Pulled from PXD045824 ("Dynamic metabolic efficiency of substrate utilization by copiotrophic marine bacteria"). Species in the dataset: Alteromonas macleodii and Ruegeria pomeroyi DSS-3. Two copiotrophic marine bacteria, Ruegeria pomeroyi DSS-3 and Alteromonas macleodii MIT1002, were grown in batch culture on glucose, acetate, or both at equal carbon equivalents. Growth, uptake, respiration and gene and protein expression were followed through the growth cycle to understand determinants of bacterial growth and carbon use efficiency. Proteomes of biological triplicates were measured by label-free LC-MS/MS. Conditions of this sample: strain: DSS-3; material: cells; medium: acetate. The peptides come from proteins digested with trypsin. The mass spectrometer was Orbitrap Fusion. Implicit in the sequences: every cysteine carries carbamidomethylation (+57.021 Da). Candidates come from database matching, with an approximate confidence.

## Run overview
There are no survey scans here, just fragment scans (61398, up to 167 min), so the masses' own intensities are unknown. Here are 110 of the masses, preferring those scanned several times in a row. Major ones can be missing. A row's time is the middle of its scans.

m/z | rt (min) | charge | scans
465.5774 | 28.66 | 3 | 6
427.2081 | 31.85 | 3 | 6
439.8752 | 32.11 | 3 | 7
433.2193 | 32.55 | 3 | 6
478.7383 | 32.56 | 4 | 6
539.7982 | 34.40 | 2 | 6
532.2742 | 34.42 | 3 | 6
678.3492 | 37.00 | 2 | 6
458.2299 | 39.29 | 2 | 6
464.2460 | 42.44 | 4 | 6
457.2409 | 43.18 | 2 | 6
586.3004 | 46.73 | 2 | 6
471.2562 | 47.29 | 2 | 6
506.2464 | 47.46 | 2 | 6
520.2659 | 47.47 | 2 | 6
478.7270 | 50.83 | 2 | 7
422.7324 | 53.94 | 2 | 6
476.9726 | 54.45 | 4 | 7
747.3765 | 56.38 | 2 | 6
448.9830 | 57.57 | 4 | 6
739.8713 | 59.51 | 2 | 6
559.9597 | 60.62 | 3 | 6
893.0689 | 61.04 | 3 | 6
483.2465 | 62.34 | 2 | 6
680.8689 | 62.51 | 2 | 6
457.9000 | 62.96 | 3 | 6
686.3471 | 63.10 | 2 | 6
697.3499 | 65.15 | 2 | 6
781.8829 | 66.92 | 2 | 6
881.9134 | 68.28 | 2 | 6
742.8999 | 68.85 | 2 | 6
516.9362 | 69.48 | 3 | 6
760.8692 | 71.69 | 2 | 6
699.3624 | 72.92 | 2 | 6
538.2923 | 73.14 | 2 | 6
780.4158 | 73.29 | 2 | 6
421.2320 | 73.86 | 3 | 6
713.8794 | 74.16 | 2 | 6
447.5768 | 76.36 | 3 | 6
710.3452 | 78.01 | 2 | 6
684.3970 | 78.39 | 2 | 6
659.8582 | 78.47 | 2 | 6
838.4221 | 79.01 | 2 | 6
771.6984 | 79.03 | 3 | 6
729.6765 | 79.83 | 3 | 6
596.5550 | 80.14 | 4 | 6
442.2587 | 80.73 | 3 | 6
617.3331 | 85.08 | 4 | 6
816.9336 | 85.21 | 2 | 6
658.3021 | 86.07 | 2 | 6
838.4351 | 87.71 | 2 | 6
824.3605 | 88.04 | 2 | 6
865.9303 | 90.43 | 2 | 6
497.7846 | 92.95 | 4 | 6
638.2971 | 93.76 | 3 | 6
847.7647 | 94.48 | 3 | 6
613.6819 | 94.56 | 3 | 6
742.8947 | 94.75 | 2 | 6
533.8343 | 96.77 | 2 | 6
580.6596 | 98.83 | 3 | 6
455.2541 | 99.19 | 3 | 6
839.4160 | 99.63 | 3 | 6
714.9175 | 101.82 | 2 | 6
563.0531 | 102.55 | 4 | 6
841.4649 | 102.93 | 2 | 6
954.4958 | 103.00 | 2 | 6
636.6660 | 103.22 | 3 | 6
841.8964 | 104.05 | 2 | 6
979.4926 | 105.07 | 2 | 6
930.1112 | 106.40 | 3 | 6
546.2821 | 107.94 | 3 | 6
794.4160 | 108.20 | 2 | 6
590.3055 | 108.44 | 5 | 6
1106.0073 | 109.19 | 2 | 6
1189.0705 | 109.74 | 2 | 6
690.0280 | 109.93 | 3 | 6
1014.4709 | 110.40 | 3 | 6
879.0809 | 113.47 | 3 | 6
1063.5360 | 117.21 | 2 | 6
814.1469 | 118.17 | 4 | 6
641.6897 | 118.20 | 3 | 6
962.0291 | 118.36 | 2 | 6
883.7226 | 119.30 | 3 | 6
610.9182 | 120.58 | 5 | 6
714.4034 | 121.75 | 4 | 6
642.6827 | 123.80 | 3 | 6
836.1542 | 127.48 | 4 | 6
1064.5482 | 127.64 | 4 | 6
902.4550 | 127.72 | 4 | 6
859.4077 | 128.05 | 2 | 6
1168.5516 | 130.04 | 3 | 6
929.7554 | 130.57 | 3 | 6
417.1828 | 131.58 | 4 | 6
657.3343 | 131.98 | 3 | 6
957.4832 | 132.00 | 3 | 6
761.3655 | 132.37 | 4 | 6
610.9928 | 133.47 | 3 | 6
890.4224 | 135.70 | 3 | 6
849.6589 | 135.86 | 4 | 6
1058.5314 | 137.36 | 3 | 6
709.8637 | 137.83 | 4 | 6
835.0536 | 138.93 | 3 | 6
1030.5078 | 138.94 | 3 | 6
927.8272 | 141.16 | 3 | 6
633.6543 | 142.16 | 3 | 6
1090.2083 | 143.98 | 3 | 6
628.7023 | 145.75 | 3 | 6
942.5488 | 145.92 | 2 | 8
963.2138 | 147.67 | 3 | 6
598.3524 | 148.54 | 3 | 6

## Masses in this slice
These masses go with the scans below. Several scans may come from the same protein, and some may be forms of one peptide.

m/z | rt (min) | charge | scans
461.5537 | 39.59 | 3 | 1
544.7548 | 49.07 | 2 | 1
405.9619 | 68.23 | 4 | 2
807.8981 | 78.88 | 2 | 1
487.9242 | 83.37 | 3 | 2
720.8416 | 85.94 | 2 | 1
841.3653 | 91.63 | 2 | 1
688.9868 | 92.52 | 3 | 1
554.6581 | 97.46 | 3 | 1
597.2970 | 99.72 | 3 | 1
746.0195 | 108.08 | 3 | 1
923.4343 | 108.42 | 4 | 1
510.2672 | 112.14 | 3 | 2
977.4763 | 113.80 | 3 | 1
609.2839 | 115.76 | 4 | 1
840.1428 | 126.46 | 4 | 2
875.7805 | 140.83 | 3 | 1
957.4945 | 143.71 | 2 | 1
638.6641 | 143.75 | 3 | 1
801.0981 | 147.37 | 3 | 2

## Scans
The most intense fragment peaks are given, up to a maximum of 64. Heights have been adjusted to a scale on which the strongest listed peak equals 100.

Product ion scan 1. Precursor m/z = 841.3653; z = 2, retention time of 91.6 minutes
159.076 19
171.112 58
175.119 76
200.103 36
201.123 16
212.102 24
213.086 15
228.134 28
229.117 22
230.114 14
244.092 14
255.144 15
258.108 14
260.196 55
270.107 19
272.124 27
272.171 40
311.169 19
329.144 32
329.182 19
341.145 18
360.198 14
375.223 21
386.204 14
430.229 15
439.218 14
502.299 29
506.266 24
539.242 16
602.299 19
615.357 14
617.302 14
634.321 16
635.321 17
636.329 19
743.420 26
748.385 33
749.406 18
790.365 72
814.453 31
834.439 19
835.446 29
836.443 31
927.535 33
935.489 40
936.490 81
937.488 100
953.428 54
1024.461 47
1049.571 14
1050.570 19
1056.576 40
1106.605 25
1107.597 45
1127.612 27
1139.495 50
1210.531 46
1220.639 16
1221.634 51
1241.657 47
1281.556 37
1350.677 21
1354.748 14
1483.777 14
What each peak is: y1 = 175.119, y2-NH3 = 255.144, int. AAD = 258.108, b3 = 272.124, y2 = 272.171, int. AADA = 329.144, y5 = 602.299, y7 = 790.365, y8 = 953.428, y9 = 1024.461, y10 = 1139.495, y11 = 1210.531, y12 = 1281.556
Suggested sequence: GDVEAADAYGMSGWPR
Est. probability: 99%

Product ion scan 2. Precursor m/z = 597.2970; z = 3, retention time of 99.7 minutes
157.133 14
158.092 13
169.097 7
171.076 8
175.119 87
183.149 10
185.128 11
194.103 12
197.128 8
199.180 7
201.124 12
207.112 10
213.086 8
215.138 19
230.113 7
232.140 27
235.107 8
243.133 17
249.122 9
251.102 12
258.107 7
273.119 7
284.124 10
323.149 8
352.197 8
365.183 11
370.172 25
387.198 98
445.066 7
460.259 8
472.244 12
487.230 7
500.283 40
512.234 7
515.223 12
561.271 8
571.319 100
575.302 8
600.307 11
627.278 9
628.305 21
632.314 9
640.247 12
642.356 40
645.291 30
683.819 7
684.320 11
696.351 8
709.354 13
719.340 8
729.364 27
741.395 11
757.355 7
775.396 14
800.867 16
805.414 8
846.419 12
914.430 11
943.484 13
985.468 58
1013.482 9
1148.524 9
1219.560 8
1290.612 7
What each peak is: int. AL-CO = 157.133, y1-NH3 = 158.092, y1 = 175.119, int. AL = 185.128, y3 2+ = 194.103, int. YA-CO = 207.112, int. PD = 213.086, int. LE-CO = 215.138, int. YA = 235.107, int. LE = 243.133, a2 = 249.122, y2-NH3 = 273.119, int. THL = 352.197, y3-NH3 = 370.172, y3 = 387.198, a4 = 487.230, y4 = 500.283, b4 = 515.223, y5 = 571.319, b5 = 628.305, y6 = 642.356, b6 = 741.395, y7 = 805.414, b8 = 985.468, b9 = 1148.524, b10 = 1219.560
Suggested sequence: FETHLLEDYAALPDR
Est. probability: 99%

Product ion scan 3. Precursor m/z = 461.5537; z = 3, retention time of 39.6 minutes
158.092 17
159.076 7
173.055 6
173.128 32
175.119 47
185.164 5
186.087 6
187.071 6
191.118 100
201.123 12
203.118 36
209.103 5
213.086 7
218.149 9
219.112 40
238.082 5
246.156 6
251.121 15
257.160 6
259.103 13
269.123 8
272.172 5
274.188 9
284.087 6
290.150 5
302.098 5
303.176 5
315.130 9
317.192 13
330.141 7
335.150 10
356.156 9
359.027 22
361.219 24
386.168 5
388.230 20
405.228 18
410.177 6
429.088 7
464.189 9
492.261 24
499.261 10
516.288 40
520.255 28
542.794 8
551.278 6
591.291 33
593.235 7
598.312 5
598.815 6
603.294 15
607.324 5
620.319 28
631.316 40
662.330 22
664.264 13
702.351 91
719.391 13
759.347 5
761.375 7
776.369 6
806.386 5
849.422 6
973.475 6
What each peak is: y1-NH3 = 158.092, y1 = 175.119, y2 = 335.150, b4 = 410.177, y3 = 464.189, y10 2+ = 591.291, y4 = 593.235, b6-NH3 = 603.294, b6 = 620.319, y5 = 664.264, b7-NH3 = 702.351, b7 = 719.391, y8 = 973.475
Suggested sequence: SNAHPIVAEECR
Est. probability: 99%
Probable second peptide in the scan: AFADQAAAR (2+), giving b2 = 219.112, y2 = 246.156, b3 = 290.150, y3 = 317.192, y4 = 388.230, y5 = 516.288, y6 = 631.316, y8 = 849.422

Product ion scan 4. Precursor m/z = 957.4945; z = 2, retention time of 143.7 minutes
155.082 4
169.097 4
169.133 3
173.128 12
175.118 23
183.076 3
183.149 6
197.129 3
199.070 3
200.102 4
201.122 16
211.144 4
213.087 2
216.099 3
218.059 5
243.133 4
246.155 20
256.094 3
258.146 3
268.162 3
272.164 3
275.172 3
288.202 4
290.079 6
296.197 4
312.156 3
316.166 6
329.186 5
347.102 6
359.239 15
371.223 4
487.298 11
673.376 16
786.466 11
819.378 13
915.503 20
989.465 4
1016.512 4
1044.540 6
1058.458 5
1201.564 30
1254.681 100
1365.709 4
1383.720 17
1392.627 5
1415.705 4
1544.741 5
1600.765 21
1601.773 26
What each peak is: a2 = 173.128, y1 = 175.118, int. PL-CO = 183.149, int. QA = 200.102, b2 = 201.122, int. PL = 211.144, int. GC = 218.059, int. LE = 243.133, int. SIG = 258.146, y2 = 288.202, int. CE = 290.079, b3-H2O = 296.197, int. GCE = 347.102, y3 = 359.239, b4 = 371.223, y4 = 487.298, y5 = 673.376, y6 = 786.466, y7 = 915.503, y8 = 1044.540, y10 = 1254.681, y11-H2O = 1365.709, y11 = 1383.720, y13 = 1600.765, y13 iso1 = 1601.773
Suggested sequence: LSIGCEPLEELWQALR
Est. probability: 99%

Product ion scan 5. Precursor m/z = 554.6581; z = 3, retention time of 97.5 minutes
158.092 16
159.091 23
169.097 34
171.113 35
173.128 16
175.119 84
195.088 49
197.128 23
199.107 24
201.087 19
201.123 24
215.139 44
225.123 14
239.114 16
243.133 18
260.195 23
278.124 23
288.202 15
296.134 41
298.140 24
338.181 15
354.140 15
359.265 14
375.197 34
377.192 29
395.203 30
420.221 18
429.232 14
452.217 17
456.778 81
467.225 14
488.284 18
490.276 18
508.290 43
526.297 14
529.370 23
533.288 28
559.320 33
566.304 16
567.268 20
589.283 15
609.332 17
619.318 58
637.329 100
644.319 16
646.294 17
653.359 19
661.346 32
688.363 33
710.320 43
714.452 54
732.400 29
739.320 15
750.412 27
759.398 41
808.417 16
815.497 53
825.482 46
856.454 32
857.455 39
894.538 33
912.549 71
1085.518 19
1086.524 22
What each peak is: int. GL = 171.113, int. TV-CO = 173.128, b2 = 195.088, int. PT = 199.107, int. TV = 201.123, int. LE-CO = 215.139, int. LE-H2O = 225.123, int. HT = 239.114, int. LE = 243.133, y2 = 260.195, b3-H2O = 278.124, b3 = 296.134, int. HTV = 338.181, y3 = 359.265, b4-H2O = 377.192, b4 = 395.203, y9 2+ = 456.778, b5-H2O = 490.276, b5 = 508.290, y5 = 529.370, a6 = 609.332, b6-H2O = 619.318, b6 = 637.329, y7 = 714.452, b7-H2O = 732.400, b7 = 750.412, y8 = 815.497, y9-H2O = 894.538, y9 = 912.549
Suggested sequence: GHTVLEIPTGQGLVIK
Est. probability: 99%

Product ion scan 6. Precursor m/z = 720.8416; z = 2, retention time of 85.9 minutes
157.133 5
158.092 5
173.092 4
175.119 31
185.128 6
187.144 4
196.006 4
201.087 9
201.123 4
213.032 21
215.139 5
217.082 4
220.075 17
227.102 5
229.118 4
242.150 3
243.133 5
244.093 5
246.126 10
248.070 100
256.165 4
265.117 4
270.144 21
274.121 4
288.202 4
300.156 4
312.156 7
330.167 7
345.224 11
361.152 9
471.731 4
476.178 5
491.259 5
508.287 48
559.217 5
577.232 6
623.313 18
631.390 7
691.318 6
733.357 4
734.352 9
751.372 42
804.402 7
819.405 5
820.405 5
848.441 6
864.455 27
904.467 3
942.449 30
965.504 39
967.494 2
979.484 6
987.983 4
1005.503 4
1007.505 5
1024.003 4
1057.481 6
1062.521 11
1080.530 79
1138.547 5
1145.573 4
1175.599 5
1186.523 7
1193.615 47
What each peak is: y1-NH3 = 158.092, y1 = 175.119, int. TI-CO = 187.144, int. ID-CO = 201.123, int. TI = 215.139, int. DT = 217.082, a2 = 220.075, int. ID = 229.118, int. IQ = 242.150, int. QD = 244.093, int. CI-CO = 246.126, b2 = 248.070, int. CI = 274.121, y2 = 288.202, int. IDT-H2O = 312.156, int. IDT = 330.167, y3 = 345.224, b3 = 361.152, b4 = 476.178, y4-NH3 = 491.259, y4 = 508.287, b5-H2O = 559.217, b5 = 577.232, y5 = 623.313, y6-H2O = 733.357, y6-NH3 = 734.352, y6 = 751.372, y7 = 864.455, y8 = 965.504, y9-H2O = 1062.521, y9 = 1080.530, y10-H2O = 1175.599, y10 = 1193.615
Suggested sequence: SCIDTIQDYGLR
Est. probability: 99%

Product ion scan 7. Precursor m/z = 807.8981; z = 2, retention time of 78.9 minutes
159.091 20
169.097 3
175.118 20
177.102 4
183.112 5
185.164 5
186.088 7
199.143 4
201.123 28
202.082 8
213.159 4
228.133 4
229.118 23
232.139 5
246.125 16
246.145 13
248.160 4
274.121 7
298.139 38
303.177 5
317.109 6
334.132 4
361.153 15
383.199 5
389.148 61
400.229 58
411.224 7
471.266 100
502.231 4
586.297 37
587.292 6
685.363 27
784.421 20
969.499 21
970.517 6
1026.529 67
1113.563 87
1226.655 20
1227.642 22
What each peak is: int. AP = 169.097, y1 = 175.118, int. GQ = 186.088, int. VV = 199.143, a2 = 201.123, int. SGG = 202.082, int. QV = 228.133, b2 = 229.118, y2 = 232.139, int. LC-CO = 246.125, int. LC = 274.121, y3 = 303.177, a3 = 361.153, y4-NH3 = 383.199, b3 = 389.148, y4 = 400.229, y5 = 471.266, b4 = 502.231, y6 = 586.297, y7 = 685.363, y11 = 1026.529, y12 = 1113.563, y13 = 1226.655
Suggested sequence: DLCLSGGQVVDAPAGR
Est. probability: 99%

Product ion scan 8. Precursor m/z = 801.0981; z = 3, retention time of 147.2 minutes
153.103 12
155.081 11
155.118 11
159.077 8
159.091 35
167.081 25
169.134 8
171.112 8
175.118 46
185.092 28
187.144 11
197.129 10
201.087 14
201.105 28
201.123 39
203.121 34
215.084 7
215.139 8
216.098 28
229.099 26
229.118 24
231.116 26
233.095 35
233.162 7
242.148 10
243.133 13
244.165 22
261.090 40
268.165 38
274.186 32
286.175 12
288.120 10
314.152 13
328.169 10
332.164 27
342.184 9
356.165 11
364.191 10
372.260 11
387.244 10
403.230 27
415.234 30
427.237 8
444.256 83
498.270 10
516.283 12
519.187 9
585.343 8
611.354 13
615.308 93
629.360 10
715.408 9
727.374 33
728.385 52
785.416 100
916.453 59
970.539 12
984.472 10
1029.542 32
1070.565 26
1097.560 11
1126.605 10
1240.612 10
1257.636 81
What each peak is: int. PG = 155.081, int. GI = 171.112, y1 = 175.118, int. TI-CO = 187.144, int. TI-H2O = 197.129, int. PM-CO = 201.105, int. EV-CO = 201.123, a2 = 203.121, int. MT-H2O = 215.084, int. TI = 215.139, int. PM = 229.099, int. EV = 229.118, b2 = 231.116, int. MT = 233.095, int. PGI = 268.165, y2 = 274.186, int. TIA = 286.175, b3-H2O = 314.152, b3 = 332.164, int. PML = 342.184, y3 = 403.230, int. PGIF = 415.234, b4-H2O = 427.237, b5-H2O = 498.270, b5 = 516.283, y5 = 615.308, y13-H2O 2+ = 727.374, y6 = 728.385, y7 = 785.416, y8 = 916.453, y9 = 1029.542, y11-NH3 = 1240.612, y11 = 1257.636
Suggested sequence: VMTIAPGIFLTPMLMGLPDEVR
Est. probability: 90%

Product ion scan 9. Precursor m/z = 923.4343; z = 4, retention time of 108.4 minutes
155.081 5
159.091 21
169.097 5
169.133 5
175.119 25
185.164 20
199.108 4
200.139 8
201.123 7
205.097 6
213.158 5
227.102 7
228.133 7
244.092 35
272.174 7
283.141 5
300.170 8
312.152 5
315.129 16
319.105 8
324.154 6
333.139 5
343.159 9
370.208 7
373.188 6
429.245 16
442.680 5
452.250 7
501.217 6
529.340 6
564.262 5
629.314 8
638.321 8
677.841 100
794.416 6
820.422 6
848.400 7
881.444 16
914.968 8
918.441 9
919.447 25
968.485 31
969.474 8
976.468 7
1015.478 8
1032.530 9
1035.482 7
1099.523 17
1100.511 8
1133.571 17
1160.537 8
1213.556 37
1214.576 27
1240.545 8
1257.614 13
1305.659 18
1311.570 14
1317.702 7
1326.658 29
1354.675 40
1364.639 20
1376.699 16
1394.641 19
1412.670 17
What each peak is: none made
Suggested sequence: no peptide assigned

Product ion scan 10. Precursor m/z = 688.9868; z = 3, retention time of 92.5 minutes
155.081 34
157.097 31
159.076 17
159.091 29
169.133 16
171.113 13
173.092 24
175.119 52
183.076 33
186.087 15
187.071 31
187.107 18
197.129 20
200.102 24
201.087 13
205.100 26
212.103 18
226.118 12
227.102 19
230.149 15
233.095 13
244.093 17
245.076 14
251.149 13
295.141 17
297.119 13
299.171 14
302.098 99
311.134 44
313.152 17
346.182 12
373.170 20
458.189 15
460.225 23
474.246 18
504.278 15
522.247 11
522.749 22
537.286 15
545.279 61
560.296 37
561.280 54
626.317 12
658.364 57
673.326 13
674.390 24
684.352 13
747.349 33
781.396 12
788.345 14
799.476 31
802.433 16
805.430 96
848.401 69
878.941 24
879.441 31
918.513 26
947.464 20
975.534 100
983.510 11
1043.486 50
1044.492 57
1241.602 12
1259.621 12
What each peak is: immonium W = 159.091, y1 = 175.119, a2 = 205.100, b2 = 233.095, int. PNT-H2O = 295.141, int. PNT = 313.152, y4 = 460.225, y8 2+ = 474.246, y5 = 561.280, y6 = 747.349, b8-H2O = 788.345, y7 = 848.401, y8 = 947.464, y11-H2O = 1241.602, y11 = 1259.621
Suggested sequence: TMSGATWAPNTVTWTGNNR
Est. probability: 90%

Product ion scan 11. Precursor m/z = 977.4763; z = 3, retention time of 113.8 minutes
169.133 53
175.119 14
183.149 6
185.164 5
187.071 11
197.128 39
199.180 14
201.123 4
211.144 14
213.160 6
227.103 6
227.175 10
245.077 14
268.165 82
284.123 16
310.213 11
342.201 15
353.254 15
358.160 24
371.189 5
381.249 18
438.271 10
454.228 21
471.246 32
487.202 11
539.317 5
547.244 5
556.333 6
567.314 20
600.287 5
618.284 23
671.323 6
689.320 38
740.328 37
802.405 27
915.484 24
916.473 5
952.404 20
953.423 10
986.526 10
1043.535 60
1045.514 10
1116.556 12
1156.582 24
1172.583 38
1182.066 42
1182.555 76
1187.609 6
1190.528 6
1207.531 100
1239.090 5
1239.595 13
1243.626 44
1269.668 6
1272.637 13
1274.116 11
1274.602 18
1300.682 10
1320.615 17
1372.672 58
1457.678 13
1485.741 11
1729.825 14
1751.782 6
What each peak is: y1 = 175.119, b2 = 187.071, int. PVA = 268.165, b3 = 284.123, int. PLV = 310.213, int. PVAL = 381.249, int. PLVQ = 438.271, b5 = 454.228, a6 = 539.317, b6 = 567.314, y7 = 740.328, y9 = 952.404, y22 2+ = 1182.066, y12 = 1207.531, y24 2+ = 1274.116, y13 = 1320.615, y14 = 1457.678, y16 = 1751.782
Suggested sequence: GEPVALPLVQSSMYHLPGTPDGSNSYGR with an M+1 precursor
Est. probability: 65%
Lower-ranked matches: GEPVALPLVQ[Deamidated]SSMYHLPGTPDGSNSYGR, 20%

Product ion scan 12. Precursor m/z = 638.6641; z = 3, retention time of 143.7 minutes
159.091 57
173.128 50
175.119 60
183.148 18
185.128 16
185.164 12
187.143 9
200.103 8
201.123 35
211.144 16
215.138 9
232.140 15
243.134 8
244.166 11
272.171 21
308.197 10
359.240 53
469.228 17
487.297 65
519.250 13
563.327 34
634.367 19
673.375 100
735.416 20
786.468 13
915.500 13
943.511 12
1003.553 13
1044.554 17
The same neutral mass as scan 4, at another charge and at about the same time. The peaks in common include that scan's b2, y1, y3, y4, y5, y6, y7 and y8.
What each peak is: immonium W = 159.091, a2 = 173.128, y1 = 175.119, int. AL = 185.128, int. QA = 200.103, b2 = 201.123, int. LE-CO = 215.138, int. LE = 243.134, y3 = 359.240, int. EPLE = 469.228, y4 = 487.297, y5 = 673.375, y6 = 786.468, y7 = 915.500, y8 = 1044.554
Suggested sequence: LSIGCEPLEELWQALR
Est. probability: 99%
Probable second peptide in the scan: LPPIDEAEAQLTAFLAGR (3+), giving b2 = 211.144, y2 = 232.140, b3 = 308.197, y5 = 563.327, y6 = 634.367, y7 = 735.416

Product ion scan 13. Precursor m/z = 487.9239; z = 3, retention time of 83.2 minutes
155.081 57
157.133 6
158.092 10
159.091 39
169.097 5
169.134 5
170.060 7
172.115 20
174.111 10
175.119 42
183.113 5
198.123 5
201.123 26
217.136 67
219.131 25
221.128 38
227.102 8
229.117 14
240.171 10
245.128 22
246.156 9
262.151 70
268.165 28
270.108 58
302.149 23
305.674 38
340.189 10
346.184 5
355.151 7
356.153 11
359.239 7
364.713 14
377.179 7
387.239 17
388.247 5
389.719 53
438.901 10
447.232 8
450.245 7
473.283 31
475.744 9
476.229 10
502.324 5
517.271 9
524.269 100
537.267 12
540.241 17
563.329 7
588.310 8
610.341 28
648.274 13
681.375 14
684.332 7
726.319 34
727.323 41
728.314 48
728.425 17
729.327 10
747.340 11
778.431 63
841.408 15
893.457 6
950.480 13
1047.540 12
What each peak is: int. PG = 155.081, y1-NH3 = 158.092, int. PA = 169.097, y1 = 175.119, a2 = 217.136, b2 = 245.128, y2 = 246.156, int. PGL = 268.165, int. PGD = 270.108, b3 = 302.149, y5 2+ = 305.674, y3 = 359.239, y7 2+ = 389.719, y13 3+ = 438.901, y8 2+ = 447.232, y4 = 473.283, y9 2+ = 475.744, y10 2+ = 524.269, int. PGLPGD = 537.267, y5 = 610.341, y6 = 681.375, b7 = 684.332, y7 = 778.431, y8 = 893.457, y9 = 950.480, y10 = 1047.540
Suggested sequence: FPGLPGDPAHNLAR
Est. probability: 99%

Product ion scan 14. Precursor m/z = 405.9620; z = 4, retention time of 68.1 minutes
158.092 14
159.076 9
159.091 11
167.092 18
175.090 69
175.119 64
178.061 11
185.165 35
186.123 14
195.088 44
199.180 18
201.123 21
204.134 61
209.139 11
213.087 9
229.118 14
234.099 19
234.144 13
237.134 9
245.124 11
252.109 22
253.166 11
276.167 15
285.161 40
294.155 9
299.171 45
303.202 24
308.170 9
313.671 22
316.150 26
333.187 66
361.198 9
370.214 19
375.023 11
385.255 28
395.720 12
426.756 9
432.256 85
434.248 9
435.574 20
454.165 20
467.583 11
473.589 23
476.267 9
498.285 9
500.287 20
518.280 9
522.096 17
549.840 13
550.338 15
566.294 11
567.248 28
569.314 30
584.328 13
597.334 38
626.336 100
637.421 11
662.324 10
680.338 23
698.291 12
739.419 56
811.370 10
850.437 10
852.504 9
What each peak is: y1-NH3 = 158.092, int. AS = 159.076, int. GH-CO = 167.092, a2 = 175.090, y1 = 175.119, int. GH = 195.088, int. DL-CO = 201.123, int. HV-CO = 209.139, int. DL = 229.118, int. HV = 237.134, y2-NH3 = 245.124, int. GGH = 252.109, y5 2+ = 285.161, int. GHV = 294.155, int. LGH = 308.170, y6 2+ = 313.671, int. SDL = 316.150, y3 = 333.187, y7 2+ = 370.214, y8 2+ = 426.756, y4 = 432.256, y12 3+ = 435.574, y14 3+ = 473.589, y5 = 569.314, y11 2+ = 584.328, y6 = 626.336, b14 2+ = 680.338, y7 = 739.419, y8 = 852.504
Suggested sequence: AMGGHSDLLLGHVASR
Est. probability: 99%

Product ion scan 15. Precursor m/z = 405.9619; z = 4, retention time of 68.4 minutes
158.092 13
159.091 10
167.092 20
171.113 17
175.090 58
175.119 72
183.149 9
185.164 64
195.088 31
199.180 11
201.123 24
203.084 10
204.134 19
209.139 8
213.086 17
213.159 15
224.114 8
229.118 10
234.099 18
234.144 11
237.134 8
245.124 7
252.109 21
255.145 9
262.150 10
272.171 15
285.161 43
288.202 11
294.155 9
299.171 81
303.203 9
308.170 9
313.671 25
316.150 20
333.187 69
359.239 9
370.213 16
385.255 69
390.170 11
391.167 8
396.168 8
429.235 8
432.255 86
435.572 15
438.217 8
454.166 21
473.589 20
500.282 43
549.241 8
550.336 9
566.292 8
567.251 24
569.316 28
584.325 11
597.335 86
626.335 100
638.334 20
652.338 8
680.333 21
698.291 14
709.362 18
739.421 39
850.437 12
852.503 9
The same precursor as scan 14 and at about the same time. Shared peaks include scan 14's y6, y6 2+, y7, y7 2+, y8, y11 2+, y12 3+ and y14 3+.
What each peak is: y1-NH3 = 158.092, int. GH-CO = 167.092, int. LG = 171.113, a2 = 175.090, y1 = 175.119, int. GH = 195.088, int. DL-CO = 201.123, b2 = 203.084, int. HV-CO = 209.139, int. DL = 229.118, int. HV = 237.134, y2-NH3 = 245.124, int. GGH = 252.109, y2 = 262.150, y5 2+ = 285.161, int. GHV = 294.155, int. LGH = 308.170, y6 2+ = 313.671, int. SDL = 316.150, y3 = 333.187, y7 2+ = 370.213, int. SDLL = 429.235, y4 = 432.255, y12 3+ = 435.572, y14 3+ = 473.589, y5 = 569.316, y11 2+ = 584.325, y6 = 626.335, y7 = 739.421, y8 = 852.503
Suggested sequence: AMGGHSDLLLGHVASR
Est. probability: 99%

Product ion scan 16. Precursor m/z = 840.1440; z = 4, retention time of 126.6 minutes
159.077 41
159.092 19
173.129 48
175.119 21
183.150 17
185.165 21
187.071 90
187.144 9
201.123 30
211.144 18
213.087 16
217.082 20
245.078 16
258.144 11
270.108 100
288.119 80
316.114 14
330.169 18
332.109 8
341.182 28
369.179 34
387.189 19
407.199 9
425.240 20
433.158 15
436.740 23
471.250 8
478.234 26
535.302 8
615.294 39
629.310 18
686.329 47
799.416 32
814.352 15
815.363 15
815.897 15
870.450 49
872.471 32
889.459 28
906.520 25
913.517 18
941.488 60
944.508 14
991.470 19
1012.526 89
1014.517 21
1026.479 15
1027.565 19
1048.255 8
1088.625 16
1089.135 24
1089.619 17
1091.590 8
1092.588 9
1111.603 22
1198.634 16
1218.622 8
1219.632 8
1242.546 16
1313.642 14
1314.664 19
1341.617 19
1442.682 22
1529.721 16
What each peak is: a2 = 159.077, int. TV-CO = 173.129, b2 = 187.071, int. TV = 201.123, int. TD = 217.082, int. DE = 245.078, y2-H2O = 258.144, b3-H2O = 270.108, b3 = 288.119, int. ADE = 316.114, int. ETV = 330.169, int. SED = 332.109, b4-H2O = 369.179, b4 = 387.189, y3 = 407.199, int. TSED = 433.158, y9 2+ = 471.250, y4 = 478.234, y5 = 615.294, y6 = 686.329, y7 = 799.416, b8 = 815.363, y16 2+ = 815.897, y8 = 870.450, y9 = 941.488, y10 = 1012.526, y11 = 1111.603, y12 = 1198.634, y13 = 1313.642, y14 = 1442.682, y15 = 1529.721
Suggested sequence: GETVADEIGGHFAQTDVTSEDSVAAAIAHAMEK
Est. probability: 99%

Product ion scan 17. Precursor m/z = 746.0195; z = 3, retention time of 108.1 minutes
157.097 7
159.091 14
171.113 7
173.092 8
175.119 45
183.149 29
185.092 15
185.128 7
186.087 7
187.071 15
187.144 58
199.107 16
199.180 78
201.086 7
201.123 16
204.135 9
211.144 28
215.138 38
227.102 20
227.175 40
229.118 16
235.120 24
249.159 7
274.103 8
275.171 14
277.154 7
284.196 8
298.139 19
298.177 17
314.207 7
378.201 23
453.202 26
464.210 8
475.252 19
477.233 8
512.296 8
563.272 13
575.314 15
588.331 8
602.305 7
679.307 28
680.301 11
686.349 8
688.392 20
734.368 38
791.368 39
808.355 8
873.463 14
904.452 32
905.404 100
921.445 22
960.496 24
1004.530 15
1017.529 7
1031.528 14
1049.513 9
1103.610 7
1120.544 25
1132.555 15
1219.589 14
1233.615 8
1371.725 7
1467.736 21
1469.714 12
What each peak is: y3-H2O 2+ = 173.092, a2 = 187.144, b2 = 215.138, int. PEA = 298.139, b3 = 378.201, y8 2+ = 453.202, y4 = 477.233, y6 = 679.307, y7 = 808.355, y8 = 905.404
Suggested sequence: TLYLYDTYQGIPEAMNSEK
Est. probability: 90%
Probable second peptide in the scan: GTRPTYDLIDAASGEVIAEAGK (3+), giving y2 = 204.135, y3 = 275.171, y5 = 475.252, y6 = 588.331, b7 = 791.368, y9 = 873.463, b8 = 904.452, y10 = 960.496, b9 = 1017.529, b10 = 1132.555

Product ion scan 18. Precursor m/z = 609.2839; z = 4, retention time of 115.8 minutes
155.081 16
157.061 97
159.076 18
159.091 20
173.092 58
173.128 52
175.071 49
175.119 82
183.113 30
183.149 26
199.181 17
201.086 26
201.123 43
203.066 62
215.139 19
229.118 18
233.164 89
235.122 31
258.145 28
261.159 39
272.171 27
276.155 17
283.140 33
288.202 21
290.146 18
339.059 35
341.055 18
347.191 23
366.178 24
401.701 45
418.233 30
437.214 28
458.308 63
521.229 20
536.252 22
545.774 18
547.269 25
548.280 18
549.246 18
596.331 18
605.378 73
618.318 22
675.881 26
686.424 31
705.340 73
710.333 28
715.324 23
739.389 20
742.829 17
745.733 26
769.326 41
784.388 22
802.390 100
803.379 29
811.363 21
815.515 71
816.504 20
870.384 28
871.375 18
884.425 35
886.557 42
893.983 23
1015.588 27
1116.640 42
What each peak is: none made
Suggested sequence: none found

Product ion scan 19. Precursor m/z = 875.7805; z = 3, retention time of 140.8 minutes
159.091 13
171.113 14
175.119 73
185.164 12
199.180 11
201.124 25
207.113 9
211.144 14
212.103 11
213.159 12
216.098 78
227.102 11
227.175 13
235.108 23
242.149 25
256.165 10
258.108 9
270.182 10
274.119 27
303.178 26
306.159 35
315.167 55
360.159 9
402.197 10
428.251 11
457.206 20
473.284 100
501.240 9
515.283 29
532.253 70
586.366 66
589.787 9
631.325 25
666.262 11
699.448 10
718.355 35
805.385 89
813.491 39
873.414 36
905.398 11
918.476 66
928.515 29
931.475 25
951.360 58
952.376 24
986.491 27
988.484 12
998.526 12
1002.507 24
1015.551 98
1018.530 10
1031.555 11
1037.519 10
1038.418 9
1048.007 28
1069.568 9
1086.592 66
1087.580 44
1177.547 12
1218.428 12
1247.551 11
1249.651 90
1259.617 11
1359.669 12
What each peak is: y1 = 175.119, b3 = 256.165, y2 = 303.178, y4 = 473.284, y5 = 586.366, y6 = 699.448, y7 = 813.491, b8 = 873.414, y8 = 928.515, b9 = 986.491, y9-NH3 = 998.526, y9 = 1015.551, y10-NH3 = 1069.568, y10 = 1086.592, y11 = 1249.651, b12-H2O = 1259.617, b13-NH3 = 1359.669
Suggested sequence: AALQTMQELFGSVYASDNLIGLQR
Est. probability: 99%

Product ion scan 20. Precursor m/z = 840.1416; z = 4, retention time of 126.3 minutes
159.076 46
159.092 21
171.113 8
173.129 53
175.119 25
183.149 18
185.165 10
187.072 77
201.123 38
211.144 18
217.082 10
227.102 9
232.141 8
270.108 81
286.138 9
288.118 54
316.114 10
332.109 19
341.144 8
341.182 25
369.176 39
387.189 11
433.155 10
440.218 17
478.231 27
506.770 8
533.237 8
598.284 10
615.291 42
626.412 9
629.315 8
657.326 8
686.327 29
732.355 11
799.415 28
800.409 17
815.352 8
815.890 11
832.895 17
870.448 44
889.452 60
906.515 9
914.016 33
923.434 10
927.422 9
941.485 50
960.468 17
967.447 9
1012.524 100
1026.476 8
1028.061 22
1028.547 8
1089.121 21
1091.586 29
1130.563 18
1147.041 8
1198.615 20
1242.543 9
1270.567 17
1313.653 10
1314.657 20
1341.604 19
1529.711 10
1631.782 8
Same precursor as scan 16 and at about the same time. The peaks in common include scan 16's y7, y8, y9, y10, y12, y13, y15 and y16 2+.
What each peak is: a2 = 159.076, int. VA = 171.113, int. TV-CO = 173.129, b2 = 187.072, int. TV = 201.123, int. TD = 217.082, b3-H2O = 270.108, int. VAD = 286.138, b3 = 288.118, int. ADE = 316.114, int. SED = 332.109, b4-H2O = 369.176, b4 = 387.189, int. TSED = 433.155, b5-H2O = 440.218, y4 = 478.231, y10 2+ = 506.770, y5 = 615.291, y13 2+ = 657.326, y6 = 686.327, y7 = 799.415, y16 2+ = 815.890, y8 = 870.448, y9 = 941.485, y28 3+ = 967.447, y10 = 1012.524, y12 = 1198.615, y13 = 1313.653, y15 = 1529.711
Suggested sequence: GETVADEIGGHFAQTDVTSEDSVAAAIAHAMEK
Est. probability: 90%

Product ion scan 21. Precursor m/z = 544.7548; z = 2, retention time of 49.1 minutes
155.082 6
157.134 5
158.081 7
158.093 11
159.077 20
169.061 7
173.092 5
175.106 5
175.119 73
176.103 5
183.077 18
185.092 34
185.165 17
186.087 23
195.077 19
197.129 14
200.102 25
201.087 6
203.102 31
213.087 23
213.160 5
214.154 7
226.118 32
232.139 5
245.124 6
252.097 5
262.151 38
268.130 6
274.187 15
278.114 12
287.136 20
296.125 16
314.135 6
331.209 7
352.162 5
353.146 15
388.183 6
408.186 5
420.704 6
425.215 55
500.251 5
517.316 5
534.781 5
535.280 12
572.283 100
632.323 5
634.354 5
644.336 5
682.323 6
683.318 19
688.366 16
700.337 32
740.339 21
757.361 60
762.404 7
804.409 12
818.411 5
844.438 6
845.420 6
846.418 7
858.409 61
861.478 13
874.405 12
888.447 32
What each peak is: y1-NH3 = 158.093, int. TG = 159.077, y1 = 175.119, int. GQ = 186.087, a2 = 203.102, b2-H2O = 213.087, y2-NH3 = 245.124, y2 = 262.151, int. TGQ = 287.136, b3-H2O = 314.135, int. TTGQ = 388.183, y3-NH3 = 408.186, y7-H2O 2+ = 420.704, y3 = 425.215, y4 = 572.283, y5-NH3 = 683.318, y5 = 700.337, y6-NH3 = 740.339, y6 = 757.361, y7 = 858.409
Suggested sequence: ETTGQFYSR
Est. probability: 99%

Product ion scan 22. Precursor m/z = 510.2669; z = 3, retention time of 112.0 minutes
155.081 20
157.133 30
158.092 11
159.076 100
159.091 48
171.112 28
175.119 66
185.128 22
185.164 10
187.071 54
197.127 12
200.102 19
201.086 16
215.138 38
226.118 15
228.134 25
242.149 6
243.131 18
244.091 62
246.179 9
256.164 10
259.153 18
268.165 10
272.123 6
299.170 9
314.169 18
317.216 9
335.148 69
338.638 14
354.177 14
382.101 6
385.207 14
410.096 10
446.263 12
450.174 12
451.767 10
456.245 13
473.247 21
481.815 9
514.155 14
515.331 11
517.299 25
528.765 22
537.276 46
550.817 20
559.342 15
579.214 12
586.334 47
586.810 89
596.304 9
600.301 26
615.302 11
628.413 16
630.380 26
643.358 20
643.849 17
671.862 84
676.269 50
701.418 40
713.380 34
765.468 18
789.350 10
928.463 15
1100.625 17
What each peak is: int. AI-CO = 157.133, y1-NH3 = 158.092, a2 = 159.076, immonium W = 159.091, int. GL = 171.112, y1 = 175.119, int. AI = 185.128, b2 = 187.071, int. QA = 200.102, int. VQ = 228.134, int. AGL = 242.149, b3 = 244.091, y3 2+ = 259.153, int. VQA = 299.170, int. AIE = 314.169, b5 = 456.245, y7 2+ = 473.247, y3 = 517.299, y8-NH3 2+ = 528.765, y8 2+ = 537.276, y9 2+ = 586.810, y4-NH3 = 615.302, y10 2+ = 643.358, y11 2+ = 671.862, y7-NH3 = 928.463
Suggested sequence: DAGLVQAIEDWRR
Est. probability: 99%
Probable second peptide in the scan: VKGDAEILAAIEAVK (3+), giving y2 = 246.179, y3 = 317.216, y4 = 446.263, y5 = 559.342, b6 = 600.301, y6 = 630.380, y7 = 701.418, b7 = 713.380

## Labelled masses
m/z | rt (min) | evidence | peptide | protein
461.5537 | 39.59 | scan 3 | SNAHPIVAEECR | Aminomethyl transferase family protein (Q5LVY1)
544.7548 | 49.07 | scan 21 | ETTGQFYSR | Aminomethyl transferase family protein (Q5LVY1)
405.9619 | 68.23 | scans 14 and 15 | AMGGHSDLLLGHVASR | Cys/Met metabolism PLP-dependent enzyme family protein (Q5LN68)
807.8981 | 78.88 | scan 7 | DLCLSGGQVVDAPAGR | Alkylphosphonate utilization protein PhnM, putative (Q5LV11)
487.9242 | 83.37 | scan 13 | FPGLPGDPAHNLAR | Cys/Met metabolism PLP-dependent enzyme family protein (Q5LN68)
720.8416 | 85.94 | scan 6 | SCIDTIQDYGLR | His/Glu/Gln/Arg/opine family ABC transporter, permease protein (Q5LTV8)
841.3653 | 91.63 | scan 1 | GDVEAADAYGMSGWPR | His/Glu/Gln/Arg/opine family ABC transporter, permease protein (Q5LTV8)
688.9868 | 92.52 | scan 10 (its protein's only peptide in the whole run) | TMSGATWAPNTVTWTGNNR | glnT (rests on one peptide)
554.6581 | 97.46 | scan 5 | GHTVLEIPTGQGLVIK | Methyltransferase-like protein (Q5LNE5)
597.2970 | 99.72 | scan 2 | FETHLLEDYAALPDR | Alkylphosphonate utilization protein PhnM, putative (Q5LV11)
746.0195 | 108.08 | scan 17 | TLYLYDTYQGIPEAMNSEK | Methyltransferase-like protein (Q5LNE5)
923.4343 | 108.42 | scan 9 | unlabelled | -
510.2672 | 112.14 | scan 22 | DAGLVQAIEDWRR | Cys/Met metabolism PLP-dependent enzyme family protein (Q5LN68)
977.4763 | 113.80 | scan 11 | GEPVALPLVQSSMYHLPGTPDGSNSYGR with an M+1 precursor (uncertain) | Cys/Met metabolism PLP-dependent enzyme family protein (Q5LN68)
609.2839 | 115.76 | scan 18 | unlabelled | -
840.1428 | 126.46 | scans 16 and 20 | GETVADEIGGHFAQTDVTSEDSVAAAIAHAMEK | 3-hydroxyacyl-CoA dehydrogenase, type II (Q5LQK2)
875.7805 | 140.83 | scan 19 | AALQTMQELFGSVYASDNLIGLQR | Methyltransferase-like protein (Q5LNE5)
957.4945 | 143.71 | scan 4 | LSIGCEPLEELWQALR | Cys/Met metabolism PLP-dependent enzyme family protein (Q5LN68)
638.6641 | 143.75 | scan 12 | LSIGCEPLEELWQALR | Cys/Met metabolism PLP-dependent enzyme family protein (Q5LN68)
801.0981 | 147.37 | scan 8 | VMTIAPGIFLTPMLMGLPDEVR | 3-hydroxyacyl-CoA dehydrogenase, type II (Q5LQK2)

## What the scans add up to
- Scans 1 and 6: 2 peptides of His/Glu/Gln/Arg/opine family ABC transporter, permease protein (SPO1304, Q5LTV8). These scans cover residues 3-14 and 146-161 of its 269 residues.
- Scans 2 and 7: 2 peptides of Alkylphosphonate utilization protein PhnM, putative (SPO0891, Q5LV11). These scans cover residues 23-38 and 134-148 of its 382 residues.
- Scans 3 and 21: 2 peptides of Aminomethyl transferase family protein (SPO0564, Q5LVY1). These scans cover residues 394-402 and 462-473 of its 802 residues.
- Scans 4, 11, 12, 13, 14, 15 and 22: 5 peptides of Cys/Met metabolism PLP-dependent enzyme family protein (SPO3344, Q5LN68). These scans cover residues 15-42, 189-217, 267-280 and 340-355 of its 361 residues.
- Scans 5, 17 and 19: 3 peptides of Methyltransferase-like protein (SPO3260, Q5LNE5). These scans cover residues 25-48, 121-139 and 244-259 of its 260 residues.
- Scans 8, 16 and 20: 2 peptides of 3-hydroxyacyl-CoA dehydrogenase, type II (SPO2487, Q5LQK2). These scans cover residues 42-74 and 184-205 of its 251 residues.